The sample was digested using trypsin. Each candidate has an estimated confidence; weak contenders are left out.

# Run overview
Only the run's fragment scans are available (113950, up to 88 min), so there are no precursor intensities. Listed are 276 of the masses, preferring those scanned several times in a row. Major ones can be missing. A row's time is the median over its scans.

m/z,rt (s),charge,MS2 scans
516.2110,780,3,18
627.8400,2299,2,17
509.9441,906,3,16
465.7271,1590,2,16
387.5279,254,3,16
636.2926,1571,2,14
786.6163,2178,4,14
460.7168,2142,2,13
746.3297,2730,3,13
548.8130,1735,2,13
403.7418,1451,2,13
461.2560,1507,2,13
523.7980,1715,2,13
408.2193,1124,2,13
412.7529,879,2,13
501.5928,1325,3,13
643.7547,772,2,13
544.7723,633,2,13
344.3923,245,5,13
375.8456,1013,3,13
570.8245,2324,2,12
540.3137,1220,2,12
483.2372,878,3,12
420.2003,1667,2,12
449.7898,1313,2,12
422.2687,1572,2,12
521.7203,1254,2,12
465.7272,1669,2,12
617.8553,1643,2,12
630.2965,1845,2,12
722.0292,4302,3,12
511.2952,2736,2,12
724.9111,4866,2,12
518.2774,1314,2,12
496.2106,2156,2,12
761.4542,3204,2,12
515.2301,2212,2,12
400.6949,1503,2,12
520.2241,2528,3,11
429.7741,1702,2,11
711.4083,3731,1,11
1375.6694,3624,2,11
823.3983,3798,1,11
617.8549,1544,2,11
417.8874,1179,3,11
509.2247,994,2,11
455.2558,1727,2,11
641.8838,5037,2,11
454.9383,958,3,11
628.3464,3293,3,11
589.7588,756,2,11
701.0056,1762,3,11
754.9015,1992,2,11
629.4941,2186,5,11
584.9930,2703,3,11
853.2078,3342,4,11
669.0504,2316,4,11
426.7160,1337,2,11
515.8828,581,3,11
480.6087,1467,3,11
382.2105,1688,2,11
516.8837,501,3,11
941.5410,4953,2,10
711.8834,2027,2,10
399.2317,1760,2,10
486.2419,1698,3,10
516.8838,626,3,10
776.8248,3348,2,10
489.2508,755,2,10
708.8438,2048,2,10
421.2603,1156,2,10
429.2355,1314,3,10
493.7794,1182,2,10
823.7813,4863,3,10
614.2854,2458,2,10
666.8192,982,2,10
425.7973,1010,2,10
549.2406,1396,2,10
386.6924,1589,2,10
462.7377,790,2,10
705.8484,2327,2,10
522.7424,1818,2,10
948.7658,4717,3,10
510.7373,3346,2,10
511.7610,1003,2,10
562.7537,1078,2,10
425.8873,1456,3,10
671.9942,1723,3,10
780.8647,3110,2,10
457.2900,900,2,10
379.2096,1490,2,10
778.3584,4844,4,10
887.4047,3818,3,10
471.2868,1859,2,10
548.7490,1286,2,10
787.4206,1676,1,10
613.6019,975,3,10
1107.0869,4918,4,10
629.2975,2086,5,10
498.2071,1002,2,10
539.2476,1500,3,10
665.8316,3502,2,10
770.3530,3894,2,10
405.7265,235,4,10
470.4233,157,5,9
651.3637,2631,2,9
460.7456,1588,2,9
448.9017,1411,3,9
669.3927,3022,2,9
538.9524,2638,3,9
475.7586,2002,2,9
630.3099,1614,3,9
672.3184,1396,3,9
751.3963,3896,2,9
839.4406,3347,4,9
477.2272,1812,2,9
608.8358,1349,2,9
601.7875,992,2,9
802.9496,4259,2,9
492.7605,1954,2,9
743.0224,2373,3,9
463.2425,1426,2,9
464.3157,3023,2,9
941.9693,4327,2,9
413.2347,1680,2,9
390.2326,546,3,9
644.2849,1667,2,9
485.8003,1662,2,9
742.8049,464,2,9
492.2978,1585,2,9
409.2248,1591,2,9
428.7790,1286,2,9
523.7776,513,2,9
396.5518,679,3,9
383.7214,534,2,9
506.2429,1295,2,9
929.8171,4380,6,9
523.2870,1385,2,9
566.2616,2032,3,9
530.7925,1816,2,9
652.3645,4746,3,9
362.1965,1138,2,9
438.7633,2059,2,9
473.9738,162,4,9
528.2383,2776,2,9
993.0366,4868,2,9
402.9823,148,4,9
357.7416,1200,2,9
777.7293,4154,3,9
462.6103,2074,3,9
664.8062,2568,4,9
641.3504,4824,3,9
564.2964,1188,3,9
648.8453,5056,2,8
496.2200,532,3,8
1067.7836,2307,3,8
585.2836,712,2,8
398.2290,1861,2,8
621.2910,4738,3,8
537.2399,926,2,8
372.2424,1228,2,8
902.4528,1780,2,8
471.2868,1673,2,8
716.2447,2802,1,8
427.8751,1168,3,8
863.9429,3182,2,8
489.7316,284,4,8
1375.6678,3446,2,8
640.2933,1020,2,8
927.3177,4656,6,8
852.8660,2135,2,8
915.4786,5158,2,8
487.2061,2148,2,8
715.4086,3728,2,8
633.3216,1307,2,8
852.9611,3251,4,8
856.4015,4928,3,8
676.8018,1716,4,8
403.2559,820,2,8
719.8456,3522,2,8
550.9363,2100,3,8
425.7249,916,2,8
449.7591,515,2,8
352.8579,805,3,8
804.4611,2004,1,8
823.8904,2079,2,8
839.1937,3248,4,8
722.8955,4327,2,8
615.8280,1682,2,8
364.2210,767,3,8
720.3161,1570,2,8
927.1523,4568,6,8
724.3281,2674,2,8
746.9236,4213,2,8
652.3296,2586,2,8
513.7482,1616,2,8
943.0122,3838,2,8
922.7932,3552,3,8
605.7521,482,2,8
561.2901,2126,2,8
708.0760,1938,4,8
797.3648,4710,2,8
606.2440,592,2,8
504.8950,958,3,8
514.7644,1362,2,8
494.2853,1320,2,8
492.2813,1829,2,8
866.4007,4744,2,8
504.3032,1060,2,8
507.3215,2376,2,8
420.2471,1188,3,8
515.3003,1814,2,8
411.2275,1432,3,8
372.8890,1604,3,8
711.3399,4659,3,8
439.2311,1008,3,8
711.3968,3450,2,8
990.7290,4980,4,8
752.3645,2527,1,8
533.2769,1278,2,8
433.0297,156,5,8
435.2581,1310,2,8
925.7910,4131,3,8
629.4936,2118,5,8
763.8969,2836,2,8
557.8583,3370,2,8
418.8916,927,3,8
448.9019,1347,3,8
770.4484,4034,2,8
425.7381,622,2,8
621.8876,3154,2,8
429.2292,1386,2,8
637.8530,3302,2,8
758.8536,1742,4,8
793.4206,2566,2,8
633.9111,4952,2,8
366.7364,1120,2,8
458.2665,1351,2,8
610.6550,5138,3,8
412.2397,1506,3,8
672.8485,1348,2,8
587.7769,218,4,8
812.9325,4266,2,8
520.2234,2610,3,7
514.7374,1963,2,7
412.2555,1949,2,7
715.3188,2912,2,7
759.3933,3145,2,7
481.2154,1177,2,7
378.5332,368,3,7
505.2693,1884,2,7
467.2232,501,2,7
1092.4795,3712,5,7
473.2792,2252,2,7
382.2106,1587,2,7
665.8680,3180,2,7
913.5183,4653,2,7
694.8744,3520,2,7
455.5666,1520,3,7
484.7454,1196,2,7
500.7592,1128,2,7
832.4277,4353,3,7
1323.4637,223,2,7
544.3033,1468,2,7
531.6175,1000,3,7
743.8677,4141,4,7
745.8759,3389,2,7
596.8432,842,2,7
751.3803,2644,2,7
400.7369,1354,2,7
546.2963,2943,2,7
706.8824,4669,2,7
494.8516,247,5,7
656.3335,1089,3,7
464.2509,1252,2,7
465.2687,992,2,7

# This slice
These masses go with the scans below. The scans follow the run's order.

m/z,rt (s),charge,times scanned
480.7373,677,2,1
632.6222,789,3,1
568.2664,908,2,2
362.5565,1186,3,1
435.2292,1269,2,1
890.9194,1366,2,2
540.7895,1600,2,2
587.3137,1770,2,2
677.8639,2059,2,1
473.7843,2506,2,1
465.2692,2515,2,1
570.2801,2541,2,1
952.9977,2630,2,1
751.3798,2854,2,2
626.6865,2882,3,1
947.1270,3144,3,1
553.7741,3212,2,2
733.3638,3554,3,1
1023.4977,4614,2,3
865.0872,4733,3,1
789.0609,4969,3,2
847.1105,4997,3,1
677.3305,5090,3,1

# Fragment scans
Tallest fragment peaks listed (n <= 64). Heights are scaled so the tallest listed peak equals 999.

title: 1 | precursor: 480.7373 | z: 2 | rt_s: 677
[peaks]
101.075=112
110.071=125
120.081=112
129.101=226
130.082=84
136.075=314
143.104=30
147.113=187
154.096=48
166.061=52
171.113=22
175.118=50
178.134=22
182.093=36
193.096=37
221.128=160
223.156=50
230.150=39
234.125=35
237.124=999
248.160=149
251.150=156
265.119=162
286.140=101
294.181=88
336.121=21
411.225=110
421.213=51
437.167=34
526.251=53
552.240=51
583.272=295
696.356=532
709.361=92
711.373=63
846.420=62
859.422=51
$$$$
Proposed sequence: TYLGDYTK
How sure: 99%
Competing matches: nothing close
Fragment annotation:
129.101: y1-18
136.075: imm(Y)
147.113: y1
171.113: int. LG
230.150: y2-18
237.124: a2
248.160: y2
265.119: b2
286.140: int. LGD
336.121: int. GDY
411.225: y3
437.167: int. GDYT
526.251: y4
583.272: y5
696.356: y6
859.422: y7

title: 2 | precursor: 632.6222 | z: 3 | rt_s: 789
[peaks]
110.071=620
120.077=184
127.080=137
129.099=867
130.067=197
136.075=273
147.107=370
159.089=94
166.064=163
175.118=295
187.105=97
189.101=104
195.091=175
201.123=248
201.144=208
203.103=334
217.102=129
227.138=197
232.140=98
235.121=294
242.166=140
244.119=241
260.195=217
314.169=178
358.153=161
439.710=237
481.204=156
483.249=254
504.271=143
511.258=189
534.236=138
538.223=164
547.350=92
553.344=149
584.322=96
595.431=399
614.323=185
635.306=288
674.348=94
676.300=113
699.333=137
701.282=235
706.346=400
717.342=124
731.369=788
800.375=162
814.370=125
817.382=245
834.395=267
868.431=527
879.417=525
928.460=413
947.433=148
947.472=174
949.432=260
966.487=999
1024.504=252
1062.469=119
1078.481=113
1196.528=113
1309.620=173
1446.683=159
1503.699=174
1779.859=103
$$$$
Proposed sequence: KDIGSESTEDQAMEDIK
How sure: 99%
Competing matches: nothing close
Fragment annotation:
244.119: y4-17(2+)
260.195: y2
483.249: b5-18
504.271: y4
635.306: y5
699.333: b7-18
706.346: y6
717.342: b7
800.375: b8-18
817.382: y7-17
834.395: y7
947.433: b9
949.432: y8
1062.469: b10
1078.481: y9

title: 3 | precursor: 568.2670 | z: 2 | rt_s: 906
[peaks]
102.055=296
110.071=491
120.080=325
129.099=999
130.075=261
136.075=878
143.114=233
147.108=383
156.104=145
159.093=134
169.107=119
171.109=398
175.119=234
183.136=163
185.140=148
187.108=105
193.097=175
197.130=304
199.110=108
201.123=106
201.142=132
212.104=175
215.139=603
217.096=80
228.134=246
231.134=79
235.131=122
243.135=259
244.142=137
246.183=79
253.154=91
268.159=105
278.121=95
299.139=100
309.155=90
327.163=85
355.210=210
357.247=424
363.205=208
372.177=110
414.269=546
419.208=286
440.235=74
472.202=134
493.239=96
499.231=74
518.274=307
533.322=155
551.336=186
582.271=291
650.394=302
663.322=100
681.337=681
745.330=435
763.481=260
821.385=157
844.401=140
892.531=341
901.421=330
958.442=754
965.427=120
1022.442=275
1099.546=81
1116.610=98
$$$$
Proposed sequence: LGGYYYPM(ox)R
How sure: 85%
Competing matches: LGGYYYP(ox)MR - 15%
Fragment annotation, assuming the first:
136.075: imm(Y)
175.119: y1
228.134: b3
355.210: y3-64
419.208: y3
518.274: y4-64
582.271: y4
681.337: y5-64
745.330: y5
844.401: y6-64
901.421: y7-64
958.442: y8-64
965.427: y7
1022.442: y8

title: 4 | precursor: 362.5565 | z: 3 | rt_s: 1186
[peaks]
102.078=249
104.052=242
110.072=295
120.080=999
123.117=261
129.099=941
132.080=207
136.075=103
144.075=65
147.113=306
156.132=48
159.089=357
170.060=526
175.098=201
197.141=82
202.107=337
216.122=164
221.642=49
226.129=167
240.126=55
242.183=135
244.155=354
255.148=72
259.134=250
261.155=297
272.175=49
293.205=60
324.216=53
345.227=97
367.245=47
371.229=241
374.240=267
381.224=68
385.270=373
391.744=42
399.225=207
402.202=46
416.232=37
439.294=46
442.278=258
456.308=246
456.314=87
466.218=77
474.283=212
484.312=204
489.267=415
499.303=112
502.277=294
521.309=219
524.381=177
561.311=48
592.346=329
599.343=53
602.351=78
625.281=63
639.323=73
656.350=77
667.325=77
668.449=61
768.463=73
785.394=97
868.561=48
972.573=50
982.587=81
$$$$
Proposed sequence: LKEILDLNK
How sure: 99%
Competing matches: nothing close
Fragment annotation:
147.113: y1
261.155: y2
371.229: b3
374.240: y3
456.314: a4
484.312: b4
489.267: y4
602.351: y5
972.573: y8

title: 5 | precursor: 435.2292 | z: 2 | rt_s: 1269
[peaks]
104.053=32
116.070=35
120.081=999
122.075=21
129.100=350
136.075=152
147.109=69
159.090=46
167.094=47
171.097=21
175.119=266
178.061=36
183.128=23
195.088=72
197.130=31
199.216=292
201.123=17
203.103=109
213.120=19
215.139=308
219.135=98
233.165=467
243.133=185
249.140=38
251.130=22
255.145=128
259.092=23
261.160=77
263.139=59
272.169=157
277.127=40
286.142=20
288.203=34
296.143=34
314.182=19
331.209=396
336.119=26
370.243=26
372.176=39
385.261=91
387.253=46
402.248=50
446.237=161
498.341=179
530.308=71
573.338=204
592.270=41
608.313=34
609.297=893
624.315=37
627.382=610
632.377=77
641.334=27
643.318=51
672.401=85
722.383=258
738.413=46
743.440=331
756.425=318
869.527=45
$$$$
Proposed sequence: FLYDGVR
How sure: 98%
Competing matches: nothing close
Fragment annotation:
120.081: imm(F)
136.075: imm(Y)
175.119: y1
233.165: a2
261.160: b2
314.182: y3-17
331.209: y3
336.119: int. YDG
446.237: y4
592.270: y5-17
609.297: y5
722.383: y6
Probably co-isolated: LEELIPR/2 at m/z 435.26, with b2 243.133, y2 272.169, b3 372.176, y4 498.341, y5 627.382, y6 756.425

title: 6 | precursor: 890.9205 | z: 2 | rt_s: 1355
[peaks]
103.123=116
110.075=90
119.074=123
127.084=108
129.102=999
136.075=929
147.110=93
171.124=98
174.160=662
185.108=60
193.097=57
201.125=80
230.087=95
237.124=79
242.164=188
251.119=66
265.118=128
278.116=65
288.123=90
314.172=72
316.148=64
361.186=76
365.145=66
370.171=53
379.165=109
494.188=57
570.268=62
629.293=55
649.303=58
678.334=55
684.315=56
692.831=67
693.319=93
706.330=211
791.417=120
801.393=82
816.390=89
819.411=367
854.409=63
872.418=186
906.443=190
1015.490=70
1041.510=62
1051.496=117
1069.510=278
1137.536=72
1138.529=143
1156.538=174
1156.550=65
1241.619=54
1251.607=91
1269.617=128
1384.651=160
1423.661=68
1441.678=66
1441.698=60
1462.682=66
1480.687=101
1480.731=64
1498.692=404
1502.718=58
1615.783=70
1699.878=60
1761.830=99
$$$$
Proposed sequence: GPSQAQHISYSLDGGYT
How sure: 90%
Competing matches: nothing close
Fragment annotation:
136.075: imm(Y)
201.125: int. IS
265.118: y2-18
278.116: int. GGY
316.148: int. SLD
370.171: b4
379.165: y4-18
494.188: y5-18
570.268: b11-17(2+)
649.303: int. PSQAQH
678.334: a7
684.315: b13-17(2+)
692.831: b13(2+)
706.330: b7
791.417: a8
801.393: b8-18
819.411: b8
906.443: b9
1041.510: a10
1051.496: b10-18
1069.510: b10
1138.529: b11-18
1156.538: b11
1251.607: b12-18
1269.617: b12
1384.651: b13
1423.661: b14-18
1441.678: b14
1480.687: b15-18
1498.692: b15

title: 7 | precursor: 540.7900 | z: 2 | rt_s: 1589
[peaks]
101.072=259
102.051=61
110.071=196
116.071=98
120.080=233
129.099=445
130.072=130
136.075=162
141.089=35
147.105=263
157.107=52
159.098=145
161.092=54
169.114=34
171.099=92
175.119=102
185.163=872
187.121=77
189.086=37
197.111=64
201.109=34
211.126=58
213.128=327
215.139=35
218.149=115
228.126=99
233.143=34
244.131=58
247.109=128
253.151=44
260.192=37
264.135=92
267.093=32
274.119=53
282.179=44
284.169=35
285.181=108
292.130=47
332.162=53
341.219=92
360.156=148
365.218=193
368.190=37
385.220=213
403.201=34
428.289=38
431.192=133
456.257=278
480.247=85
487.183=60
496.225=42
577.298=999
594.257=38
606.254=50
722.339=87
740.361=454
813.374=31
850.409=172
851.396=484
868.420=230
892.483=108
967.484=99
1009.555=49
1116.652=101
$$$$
Proposed sequence: LVQYPDFAK
How sure: 99%
Competing matches: nothing close
Fragment annotation:
101.072: imm(Q)
120.080: imm(F)
136.075: imm(Y)
185.163: a2
218.149: y2
264.135: int. QY-28
292.130: int. QY
341.219: b3
360.156: int. PDF
365.218: y3
431.192: int. PDFA
480.247: y4
577.298: y5
740.361: y6
850.409: y7-18
851.396: y7-17
868.420: y7
967.484: y8

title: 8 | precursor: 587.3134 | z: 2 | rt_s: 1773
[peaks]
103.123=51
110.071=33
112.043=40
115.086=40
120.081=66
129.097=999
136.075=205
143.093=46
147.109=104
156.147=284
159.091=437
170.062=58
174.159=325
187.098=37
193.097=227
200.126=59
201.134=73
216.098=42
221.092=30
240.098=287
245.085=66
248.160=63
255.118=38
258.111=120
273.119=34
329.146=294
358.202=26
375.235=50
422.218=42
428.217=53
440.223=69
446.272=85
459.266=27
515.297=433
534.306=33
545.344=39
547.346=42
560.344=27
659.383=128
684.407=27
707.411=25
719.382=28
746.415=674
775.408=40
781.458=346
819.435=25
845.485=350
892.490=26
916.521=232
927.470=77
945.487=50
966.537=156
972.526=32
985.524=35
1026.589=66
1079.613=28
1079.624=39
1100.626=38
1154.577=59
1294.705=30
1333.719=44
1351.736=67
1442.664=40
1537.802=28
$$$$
Proposed sequence: (ac)-SQAVSNVASIR
How sure: 99%
Competing matches: nothing close
Fragment annotation:
240.098: b2-18
258.111: b2
329.146: b3
375.235: y3
428.217: b4
446.272: y4
545.344: y5
659.383: y6
746.415: y7
845.485: y8
916.521: y9
Probably co-isolated: GYWGTNLGQPHSLVTK/3 at m/z 586.64, with b2 221.092, y2 248.160, y5 547.346, y6 684.407, y7 781.458, y9 966.537, y10 1079.624, y12 1294.705, y13 1351.736, y14 1537.802

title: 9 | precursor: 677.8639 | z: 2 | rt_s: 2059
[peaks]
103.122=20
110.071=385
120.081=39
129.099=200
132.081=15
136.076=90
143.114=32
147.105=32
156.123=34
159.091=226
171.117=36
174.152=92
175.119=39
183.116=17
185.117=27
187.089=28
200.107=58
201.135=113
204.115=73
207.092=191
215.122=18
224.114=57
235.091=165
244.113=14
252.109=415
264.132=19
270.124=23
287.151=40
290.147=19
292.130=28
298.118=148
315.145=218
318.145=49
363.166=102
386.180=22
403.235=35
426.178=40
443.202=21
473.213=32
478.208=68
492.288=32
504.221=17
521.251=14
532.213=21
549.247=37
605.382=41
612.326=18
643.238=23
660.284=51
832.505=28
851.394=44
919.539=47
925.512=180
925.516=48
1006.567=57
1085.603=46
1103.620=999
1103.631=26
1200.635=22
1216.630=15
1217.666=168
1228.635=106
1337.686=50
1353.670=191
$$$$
Proposed sequence: HNPSSNILFLGR
How sure: 99%
Competing matches: nothing close
Fragment annotation:
110.071: imm(H)
120.081: imm(F)
175.119: y1
224.114: a2
252.109: b2
492.288: y4
605.382: y5
832.505: y7
919.539: y8
1006.567: y9
1085.603: y10-18
1103.620: y10
1200.635: y11-17
1217.666: y11

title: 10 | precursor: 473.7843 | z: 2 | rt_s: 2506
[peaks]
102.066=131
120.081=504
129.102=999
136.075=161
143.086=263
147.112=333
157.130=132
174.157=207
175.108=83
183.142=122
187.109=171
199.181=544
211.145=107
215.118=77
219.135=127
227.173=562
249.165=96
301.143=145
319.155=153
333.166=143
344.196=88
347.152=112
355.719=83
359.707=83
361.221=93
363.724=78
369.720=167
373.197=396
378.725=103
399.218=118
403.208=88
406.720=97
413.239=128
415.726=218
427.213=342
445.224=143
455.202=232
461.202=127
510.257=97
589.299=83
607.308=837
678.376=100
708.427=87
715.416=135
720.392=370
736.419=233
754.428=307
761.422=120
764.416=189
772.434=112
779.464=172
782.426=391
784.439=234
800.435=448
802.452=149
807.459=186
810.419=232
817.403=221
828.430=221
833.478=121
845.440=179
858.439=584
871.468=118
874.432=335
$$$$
Proposed sequence: ILIPSFEK
How sure: 90%
Competing matches: nothing close
Fragment annotation:
120.081: imm(F)
129.102: y1-18
147.112: y1
199.181: a2
227.173: b2
461.202: int. PSFE
510.257: y4
589.299: y5-18
607.308: y5
720.392: y6
833.478: y7

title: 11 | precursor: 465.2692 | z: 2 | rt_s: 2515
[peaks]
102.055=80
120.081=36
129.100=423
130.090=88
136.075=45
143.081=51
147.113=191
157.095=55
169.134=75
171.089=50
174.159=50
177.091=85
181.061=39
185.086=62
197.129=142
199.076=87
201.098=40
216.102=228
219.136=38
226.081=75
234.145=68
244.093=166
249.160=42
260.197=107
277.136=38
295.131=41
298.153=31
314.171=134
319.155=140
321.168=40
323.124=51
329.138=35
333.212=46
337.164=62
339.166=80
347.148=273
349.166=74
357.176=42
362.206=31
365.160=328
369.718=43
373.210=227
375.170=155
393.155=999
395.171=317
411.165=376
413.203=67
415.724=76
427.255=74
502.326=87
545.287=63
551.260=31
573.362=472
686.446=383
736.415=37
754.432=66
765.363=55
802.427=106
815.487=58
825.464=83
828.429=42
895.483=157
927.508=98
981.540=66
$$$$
Proposed sequence: NELAELLK
How sure: 99%
Competing matches: nothing close
Fragment annotation:
102.055: imm(E)
147.113: y1
226.081: b2-18
244.093: b2
260.197: y2
314.171: int. ELA
339.166: b3-18
357.176: b3
427.255: int. LAEL
502.326: y4
573.362: y5
686.446: y6
815.487: y7

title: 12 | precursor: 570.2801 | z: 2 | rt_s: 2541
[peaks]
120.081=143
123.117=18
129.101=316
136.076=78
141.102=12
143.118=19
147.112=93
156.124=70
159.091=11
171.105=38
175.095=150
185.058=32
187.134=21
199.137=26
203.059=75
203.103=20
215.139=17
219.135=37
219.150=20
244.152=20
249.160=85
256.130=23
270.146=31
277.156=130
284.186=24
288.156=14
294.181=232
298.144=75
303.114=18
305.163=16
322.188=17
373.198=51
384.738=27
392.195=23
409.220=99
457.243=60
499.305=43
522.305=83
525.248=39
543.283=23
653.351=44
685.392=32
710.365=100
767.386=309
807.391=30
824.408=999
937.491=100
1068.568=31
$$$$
Proposed sequence: DSLGGGMISFR
How sure: 99%
Competing matches: nothing close
Fragment annotation:
120.081: imm(F)
185.058: b2-18
288.156: a3
303.114: int. GGGM
305.163: y2-17
322.188: y2
392.195: y3-17
409.220: y3
522.305: y4
653.351: y5
710.365: y6
767.386: y7
807.391: y8-17
824.408: y8
937.491: y9

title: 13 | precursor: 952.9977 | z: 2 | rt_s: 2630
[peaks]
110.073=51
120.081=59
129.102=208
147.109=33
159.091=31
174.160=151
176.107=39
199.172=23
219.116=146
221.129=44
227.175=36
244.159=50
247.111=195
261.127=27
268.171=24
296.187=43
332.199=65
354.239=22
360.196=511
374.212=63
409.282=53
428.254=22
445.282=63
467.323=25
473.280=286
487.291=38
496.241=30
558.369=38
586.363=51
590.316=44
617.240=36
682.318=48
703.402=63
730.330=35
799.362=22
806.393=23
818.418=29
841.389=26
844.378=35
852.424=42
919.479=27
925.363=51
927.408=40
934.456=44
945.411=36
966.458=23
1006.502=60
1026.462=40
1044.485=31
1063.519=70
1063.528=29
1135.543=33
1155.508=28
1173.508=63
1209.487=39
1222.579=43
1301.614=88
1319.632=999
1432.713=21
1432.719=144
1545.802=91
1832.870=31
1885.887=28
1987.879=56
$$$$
Proposed sequence: M(ox)VILLPSESTDLNTVEK
How sure: 99%
Competing matches: nothing close
Fragment annotation:
129.102: y1-18
219.116: a2
227.175: int. IL
247.111: b2
332.199: a3
360.196: b3
409.282: b4-64
428.254: int. LNTV
445.282: a4
473.280: b4
558.369: a5
586.363: b5
590.316: y5
617.240: int. PSESTD
703.402: y6
818.418: y7
919.479: y8
1006.502: y9
1135.543: y10
1222.579: y11
1301.614: y12-18
1319.632: y12
1432.719: y13
1545.802: y14

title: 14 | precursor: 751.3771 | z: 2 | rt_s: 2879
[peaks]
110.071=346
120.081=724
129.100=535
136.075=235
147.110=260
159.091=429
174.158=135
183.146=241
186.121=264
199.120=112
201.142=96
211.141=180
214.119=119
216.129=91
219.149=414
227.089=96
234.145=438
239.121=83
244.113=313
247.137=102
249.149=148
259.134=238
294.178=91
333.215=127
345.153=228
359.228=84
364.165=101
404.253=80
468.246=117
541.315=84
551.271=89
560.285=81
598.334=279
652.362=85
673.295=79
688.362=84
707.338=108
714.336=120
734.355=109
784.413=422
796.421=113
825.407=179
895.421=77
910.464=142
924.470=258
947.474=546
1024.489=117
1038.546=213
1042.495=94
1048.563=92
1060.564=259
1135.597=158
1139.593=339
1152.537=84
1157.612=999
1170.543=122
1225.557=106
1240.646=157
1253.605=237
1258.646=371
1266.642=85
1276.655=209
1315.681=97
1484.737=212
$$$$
Proposed sequence: WGTPLYWGHAVSK
How sure: 90%
Competing matches: nothing close
Fragment annotation:
110.071: imm(H)
136.075: imm(Y)
147.110: y1
159.091: imm(W)
234.145: y2
244.113: b2
333.215: y3
345.153: b3
404.253: y4
541.315: y5
560.285: int. PLYW
598.334: y6
784.413: y7
947.474: y8
1060.564: y9
1139.593: y10-18
1157.612: y10
1240.646: y11-18
1258.646: y11
1315.681: y12

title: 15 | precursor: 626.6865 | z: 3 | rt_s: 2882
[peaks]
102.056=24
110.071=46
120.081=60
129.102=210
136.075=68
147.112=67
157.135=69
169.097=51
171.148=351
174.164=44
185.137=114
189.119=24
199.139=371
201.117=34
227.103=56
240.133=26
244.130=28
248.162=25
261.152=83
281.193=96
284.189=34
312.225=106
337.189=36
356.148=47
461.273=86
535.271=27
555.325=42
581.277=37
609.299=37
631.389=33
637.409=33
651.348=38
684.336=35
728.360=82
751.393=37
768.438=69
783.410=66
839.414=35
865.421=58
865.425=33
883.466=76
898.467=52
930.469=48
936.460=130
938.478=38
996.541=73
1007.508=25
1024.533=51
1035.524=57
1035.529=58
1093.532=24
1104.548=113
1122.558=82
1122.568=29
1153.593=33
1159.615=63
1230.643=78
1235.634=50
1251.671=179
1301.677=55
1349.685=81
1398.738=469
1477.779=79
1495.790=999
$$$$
Proposed sequence: VVIAPPAAYLDHAVSLNK
How sure: 99%
Competing matches: nothing close
Fragment annotation:
110.071: imm(H)
129.102: y1-18
136.075: imm(Y)
147.112: y1
169.097: int. AP
171.148: a2
240.133: int. PAA
244.130: y2-17
261.152: y2
312.225: b3
337.189: int. APPA
461.273: y4
631.389: y6
651.348: y12(2+)
768.438: y7
883.466: y8
996.541: y9
1159.615: y10
1230.643: y11
1301.677: y12
1398.738: y13
1477.779: y14-18
1495.790: y14

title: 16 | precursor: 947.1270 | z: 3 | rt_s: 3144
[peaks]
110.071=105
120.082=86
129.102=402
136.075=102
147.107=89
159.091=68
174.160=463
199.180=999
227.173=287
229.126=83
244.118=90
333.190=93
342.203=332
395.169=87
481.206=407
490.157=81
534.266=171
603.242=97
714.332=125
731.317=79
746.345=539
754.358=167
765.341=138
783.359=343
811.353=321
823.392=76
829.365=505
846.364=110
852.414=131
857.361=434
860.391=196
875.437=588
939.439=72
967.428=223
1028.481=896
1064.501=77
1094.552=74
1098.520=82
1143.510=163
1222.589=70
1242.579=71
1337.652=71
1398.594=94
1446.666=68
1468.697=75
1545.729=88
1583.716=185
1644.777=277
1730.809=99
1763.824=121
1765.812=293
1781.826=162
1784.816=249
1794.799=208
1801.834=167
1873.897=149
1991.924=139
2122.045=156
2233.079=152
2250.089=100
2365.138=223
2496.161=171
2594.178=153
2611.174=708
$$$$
Proposed sequence: LIDMDQIQVHPTGFVDPANPDSNWK via the M+2 peak
How sure: 99%
Competing matches: nothing close
Fragment annotation:
110.071: imm(H)
120.082: imm(F)
129.102: y1-18
159.091: imm(W)
199.180: a2
227.173: b2
333.190: y2
342.203: b3
490.157: int. DMDQ
534.266: y4
746.345: y6
860.391: y7
1028.481: y9
1143.510: y10
1242.579: y11
1446.666: y13
1644.777: y15
1763.824: y16-18
1781.826: y16
1991.924: y18-17
2122.045: y19
2233.079: y20-17
2250.089: y20
2365.138: y21
2496.161: y22
2594.178: y23-17
2611.174: y23

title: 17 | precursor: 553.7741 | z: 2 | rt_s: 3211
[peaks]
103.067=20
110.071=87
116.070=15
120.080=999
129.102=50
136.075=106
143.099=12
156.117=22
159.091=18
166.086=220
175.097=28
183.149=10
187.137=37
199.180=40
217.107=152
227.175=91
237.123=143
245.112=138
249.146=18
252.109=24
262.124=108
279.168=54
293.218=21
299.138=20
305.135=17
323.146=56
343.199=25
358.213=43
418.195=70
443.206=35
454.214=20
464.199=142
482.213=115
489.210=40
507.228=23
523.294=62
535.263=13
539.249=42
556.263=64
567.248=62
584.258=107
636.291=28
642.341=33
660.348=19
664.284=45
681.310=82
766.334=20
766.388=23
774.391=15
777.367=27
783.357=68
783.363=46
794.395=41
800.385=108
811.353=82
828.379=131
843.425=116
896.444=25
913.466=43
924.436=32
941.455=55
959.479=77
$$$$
Proposed sequence: FNANHPFLF
How sure: 99%
Competing matches: nothing close
Fragment annotation:
110.071: imm(H)
120.080: imm(F)
166.086: y1
252.109: int. NH
279.168: y2
323.146: int. ANH
358.213: int. PFL
523.294: y4
556.263: a5
584.258: b5
660.348: y5
664.284: b6-17
681.310: b6
774.391: y6
800.385: a7
811.353: b7-17
828.379: b7
913.466: a8
924.436: b8-17
941.455: b8
959.479: y8

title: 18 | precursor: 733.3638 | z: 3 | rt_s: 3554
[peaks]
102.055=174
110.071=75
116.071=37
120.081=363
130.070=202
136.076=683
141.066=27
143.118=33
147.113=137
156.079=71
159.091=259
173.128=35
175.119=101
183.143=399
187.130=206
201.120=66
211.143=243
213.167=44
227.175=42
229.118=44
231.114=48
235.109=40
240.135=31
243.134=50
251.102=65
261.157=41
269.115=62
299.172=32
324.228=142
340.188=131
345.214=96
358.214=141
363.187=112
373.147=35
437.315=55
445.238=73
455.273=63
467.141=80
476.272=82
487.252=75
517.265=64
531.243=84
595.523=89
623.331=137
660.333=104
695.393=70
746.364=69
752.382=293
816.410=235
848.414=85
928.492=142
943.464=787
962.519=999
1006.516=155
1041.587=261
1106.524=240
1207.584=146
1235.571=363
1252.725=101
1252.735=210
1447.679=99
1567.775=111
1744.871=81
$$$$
Proposed sequence: NAIRPFEDYEPLEFLSEK via the M+1 peak
How sure: 99%
Competing matches: nothing close
Fragment annotation:
102.055: imm(E)
120.081: imm(F)
130.070: y2-17(2+)
136.076: imm(Y)
147.113: y1
211.143: int. PL
243.134: int. LE
299.172: b3
340.188: int. EPL
363.187: y3
455.273: b4
476.272: y4
487.252: int. PLEF
752.382: y6
943.464: b8
962.519: y8
1106.524: b9
1235.571: b10

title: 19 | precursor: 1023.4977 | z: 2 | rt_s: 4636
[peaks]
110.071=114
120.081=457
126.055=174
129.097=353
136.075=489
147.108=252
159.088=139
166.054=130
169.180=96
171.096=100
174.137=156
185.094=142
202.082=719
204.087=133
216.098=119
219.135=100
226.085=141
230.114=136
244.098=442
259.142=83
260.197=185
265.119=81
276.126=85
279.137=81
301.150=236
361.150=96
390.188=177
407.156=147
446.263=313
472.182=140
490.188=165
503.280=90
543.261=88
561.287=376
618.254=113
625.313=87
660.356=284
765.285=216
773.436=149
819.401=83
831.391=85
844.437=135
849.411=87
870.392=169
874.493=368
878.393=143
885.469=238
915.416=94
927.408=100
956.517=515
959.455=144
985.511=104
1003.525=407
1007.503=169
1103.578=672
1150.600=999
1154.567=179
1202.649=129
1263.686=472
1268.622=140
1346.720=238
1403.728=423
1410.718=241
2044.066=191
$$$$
Proposed sequence: ENYTQM(ox)IFETIVDGEIK
How sure: 90%
Competing matches: nothing close
Fragment annotation:
120.081: imm(F)
136.075: imm(Y)
216.098: a2
226.085: b2-18
230.114: int. TQ
260.197: y2
265.119: int. YT
407.156: b3
446.263: y4
490.188: b4-18
561.287: y5
618.254: b5-18
660.356: y6
765.285: b6-18
773.436: y7
874.493: y8
985.511: y9-18
1003.525: y9
1150.600: y10
1263.686: y11
1346.720: y12-64
1410.718: y12

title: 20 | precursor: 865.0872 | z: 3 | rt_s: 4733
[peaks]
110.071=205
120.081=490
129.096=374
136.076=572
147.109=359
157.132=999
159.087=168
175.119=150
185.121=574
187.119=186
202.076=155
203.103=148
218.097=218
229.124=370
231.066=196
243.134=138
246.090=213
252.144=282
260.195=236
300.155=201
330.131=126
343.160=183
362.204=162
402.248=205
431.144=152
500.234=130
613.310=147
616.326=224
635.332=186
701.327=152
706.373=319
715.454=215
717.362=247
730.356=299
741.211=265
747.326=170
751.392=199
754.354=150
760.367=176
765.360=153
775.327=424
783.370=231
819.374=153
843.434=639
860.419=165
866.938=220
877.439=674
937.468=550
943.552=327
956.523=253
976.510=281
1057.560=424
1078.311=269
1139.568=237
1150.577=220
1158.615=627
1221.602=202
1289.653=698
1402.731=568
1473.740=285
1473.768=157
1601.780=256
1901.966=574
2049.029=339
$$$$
Proposed sequence: ALDDEFGIEEALMTTIHATTASQK via the M+1 peak
How sure: 99%
Competing matches: nothing close
Fragment annotation:
110.071: imm(H)
120.081: imm(F)
157.132: a2
300.155: b3
330.131: int. EEA
362.204: y3
635.332: y6
706.373: y7
843.434: y8
956.523: y9
1057.560: y10
1158.615: y11
1289.653: y12
1402.731: y13
1473.768: y14
1901.966: y18
2049.029: y19

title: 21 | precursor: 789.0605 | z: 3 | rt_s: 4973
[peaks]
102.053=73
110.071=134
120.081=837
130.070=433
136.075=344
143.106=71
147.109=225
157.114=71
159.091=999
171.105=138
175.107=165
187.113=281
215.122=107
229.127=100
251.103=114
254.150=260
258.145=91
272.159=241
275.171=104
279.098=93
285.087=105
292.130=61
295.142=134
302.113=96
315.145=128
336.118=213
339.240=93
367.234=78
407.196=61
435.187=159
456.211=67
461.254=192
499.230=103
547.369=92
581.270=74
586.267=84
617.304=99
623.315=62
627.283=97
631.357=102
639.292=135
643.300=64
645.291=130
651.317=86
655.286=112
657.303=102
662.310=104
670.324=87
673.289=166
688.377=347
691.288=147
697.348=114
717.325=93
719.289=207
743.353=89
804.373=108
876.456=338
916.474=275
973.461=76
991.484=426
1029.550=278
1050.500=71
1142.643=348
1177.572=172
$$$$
Proposed sequence: LGTIPSQWSAFWDSTGGLWQK
How sure: 90%
Competing matches: nothing close
Fragment annotation:
120.081: imm(F)
159.091: imm(W)
254.150: b3-18
258.145: y2-17
272.159: b3
275.171: y2
367.234: b4-18
461.254: y3
499.230: int. PSQW
631.357: y5
657.303: int. PSQWSA
688.377: y6
876.456: y8
991.484: y9
1177.572: y10

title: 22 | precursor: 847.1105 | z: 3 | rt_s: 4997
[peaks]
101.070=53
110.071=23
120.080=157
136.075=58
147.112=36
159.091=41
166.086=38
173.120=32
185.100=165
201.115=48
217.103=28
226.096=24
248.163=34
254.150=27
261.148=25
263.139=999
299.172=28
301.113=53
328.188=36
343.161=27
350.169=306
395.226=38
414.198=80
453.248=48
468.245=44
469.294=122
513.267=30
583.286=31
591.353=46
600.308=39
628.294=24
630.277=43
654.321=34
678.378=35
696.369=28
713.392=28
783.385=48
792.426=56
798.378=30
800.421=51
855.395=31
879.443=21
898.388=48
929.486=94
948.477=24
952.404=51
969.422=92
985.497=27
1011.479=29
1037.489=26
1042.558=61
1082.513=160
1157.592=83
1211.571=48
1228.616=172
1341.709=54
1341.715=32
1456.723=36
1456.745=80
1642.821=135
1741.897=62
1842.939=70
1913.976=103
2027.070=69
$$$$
Proposed sequence: LGQDVLATVWDLADIHNSPVFTK
How sure: 99%
Competing matches: nothing close
Fragment annotation:
101.070: imm(Q)
110.071: imm(H)
120.080: imm(F)
147.112: y1
159.091: imm(W)
248.163: y2
299.172: b3
301.113: int. GQD
328.188: int. DVL
343.161: int. QDV
395.226: y3
414.198: b4
513.267: b5
591.353: y5
678.378: y6
792.426: y7
929.486: y8
948.477: y17-18(2+)
1042.558: y9
1157.592: y10
1228.616: y11
1341.715: y12
1456.745: y13
1642.821: y14
1741.897: y15
1842.939: y16
1913.976: y17
2027.070: y18

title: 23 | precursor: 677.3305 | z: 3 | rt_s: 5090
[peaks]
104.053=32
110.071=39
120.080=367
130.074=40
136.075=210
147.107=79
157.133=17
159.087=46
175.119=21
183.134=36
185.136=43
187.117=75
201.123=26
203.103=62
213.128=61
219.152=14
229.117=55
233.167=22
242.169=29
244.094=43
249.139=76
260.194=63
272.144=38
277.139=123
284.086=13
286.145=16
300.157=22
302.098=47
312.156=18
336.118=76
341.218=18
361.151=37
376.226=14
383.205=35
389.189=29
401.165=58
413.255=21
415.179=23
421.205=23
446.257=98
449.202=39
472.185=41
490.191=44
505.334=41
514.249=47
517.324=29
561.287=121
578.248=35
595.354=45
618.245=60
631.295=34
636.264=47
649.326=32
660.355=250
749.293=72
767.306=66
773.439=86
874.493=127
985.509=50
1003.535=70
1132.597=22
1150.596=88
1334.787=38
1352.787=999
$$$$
Compared with scan 19, this peptide measures about 16.01 Da lighter. Shared peaks include scan 19's y2, y4, y5, y6, y7, y8, y9 and y10.
Proposed sequence: ENYTQMIFETIVDGEIK
How sure: 99%
Competing matches: nothing close
Fragment annotation:
104.053: imm(M)
120.080: imm(F)
136.075: imm(Y)
244.094: b2
260.194: y2
272.144: y5-18(2+)
284.086: int. DGE-18
300.157: int. GEI
302.098: int. DGE
361.151: int. TQM
401.165: int. VDGE
415.179: int. DGEI
446.257: y4
490.191: b4-18
561.287: y5
618.245: b5-18
636.264: b5
660.355: y6
749.293: b6-18
767.306: b6
773.439: y7
874.493: y8
985.509: y9-18
1003.535: y9
1132.597: y10-18
1150.596: y10

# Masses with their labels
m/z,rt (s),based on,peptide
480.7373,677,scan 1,TYLGDYTK
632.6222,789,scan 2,KDIGSESTEDQAMEDIK
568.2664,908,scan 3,LGGYYYPM(ox)R (site uncertain)
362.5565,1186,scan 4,LKEILDLNK
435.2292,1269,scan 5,FLYDGVR
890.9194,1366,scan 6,GPSQAQHISYSLDGGYT
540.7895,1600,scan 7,LVQYPDFAK
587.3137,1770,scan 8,(ac)-SQAVSNVASIR
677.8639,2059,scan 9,HNPSSNILFLGR
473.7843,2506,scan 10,ILIPSFEK
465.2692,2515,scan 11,NELAELLK
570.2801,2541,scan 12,DSLGGGMISFR
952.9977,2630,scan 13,M(ox)VILLPSESTDLNTVEK
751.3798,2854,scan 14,WGTPLYWGHAVSK
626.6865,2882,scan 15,VVIAPPAAYLDHAVSLNK
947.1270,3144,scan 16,LIDMDQIQVHPTGFVDPANPDSNWK via the M+2 peak
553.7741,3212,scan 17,FNANHPFLF
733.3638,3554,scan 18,NAIRPFEDYEPLEFLSEK via the M+1 peak
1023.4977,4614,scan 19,ENYTQM(ox)IFETIVDGEIK
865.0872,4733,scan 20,ALDDEFGIEEALMTTIHATTASQK via the M+1 peak
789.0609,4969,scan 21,LGTIPSQWSAFWDSTGGLWQK
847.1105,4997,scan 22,LGQDVLATVWDLADIHNSPVFTK
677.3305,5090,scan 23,ENYTQMIFETIVDGEIK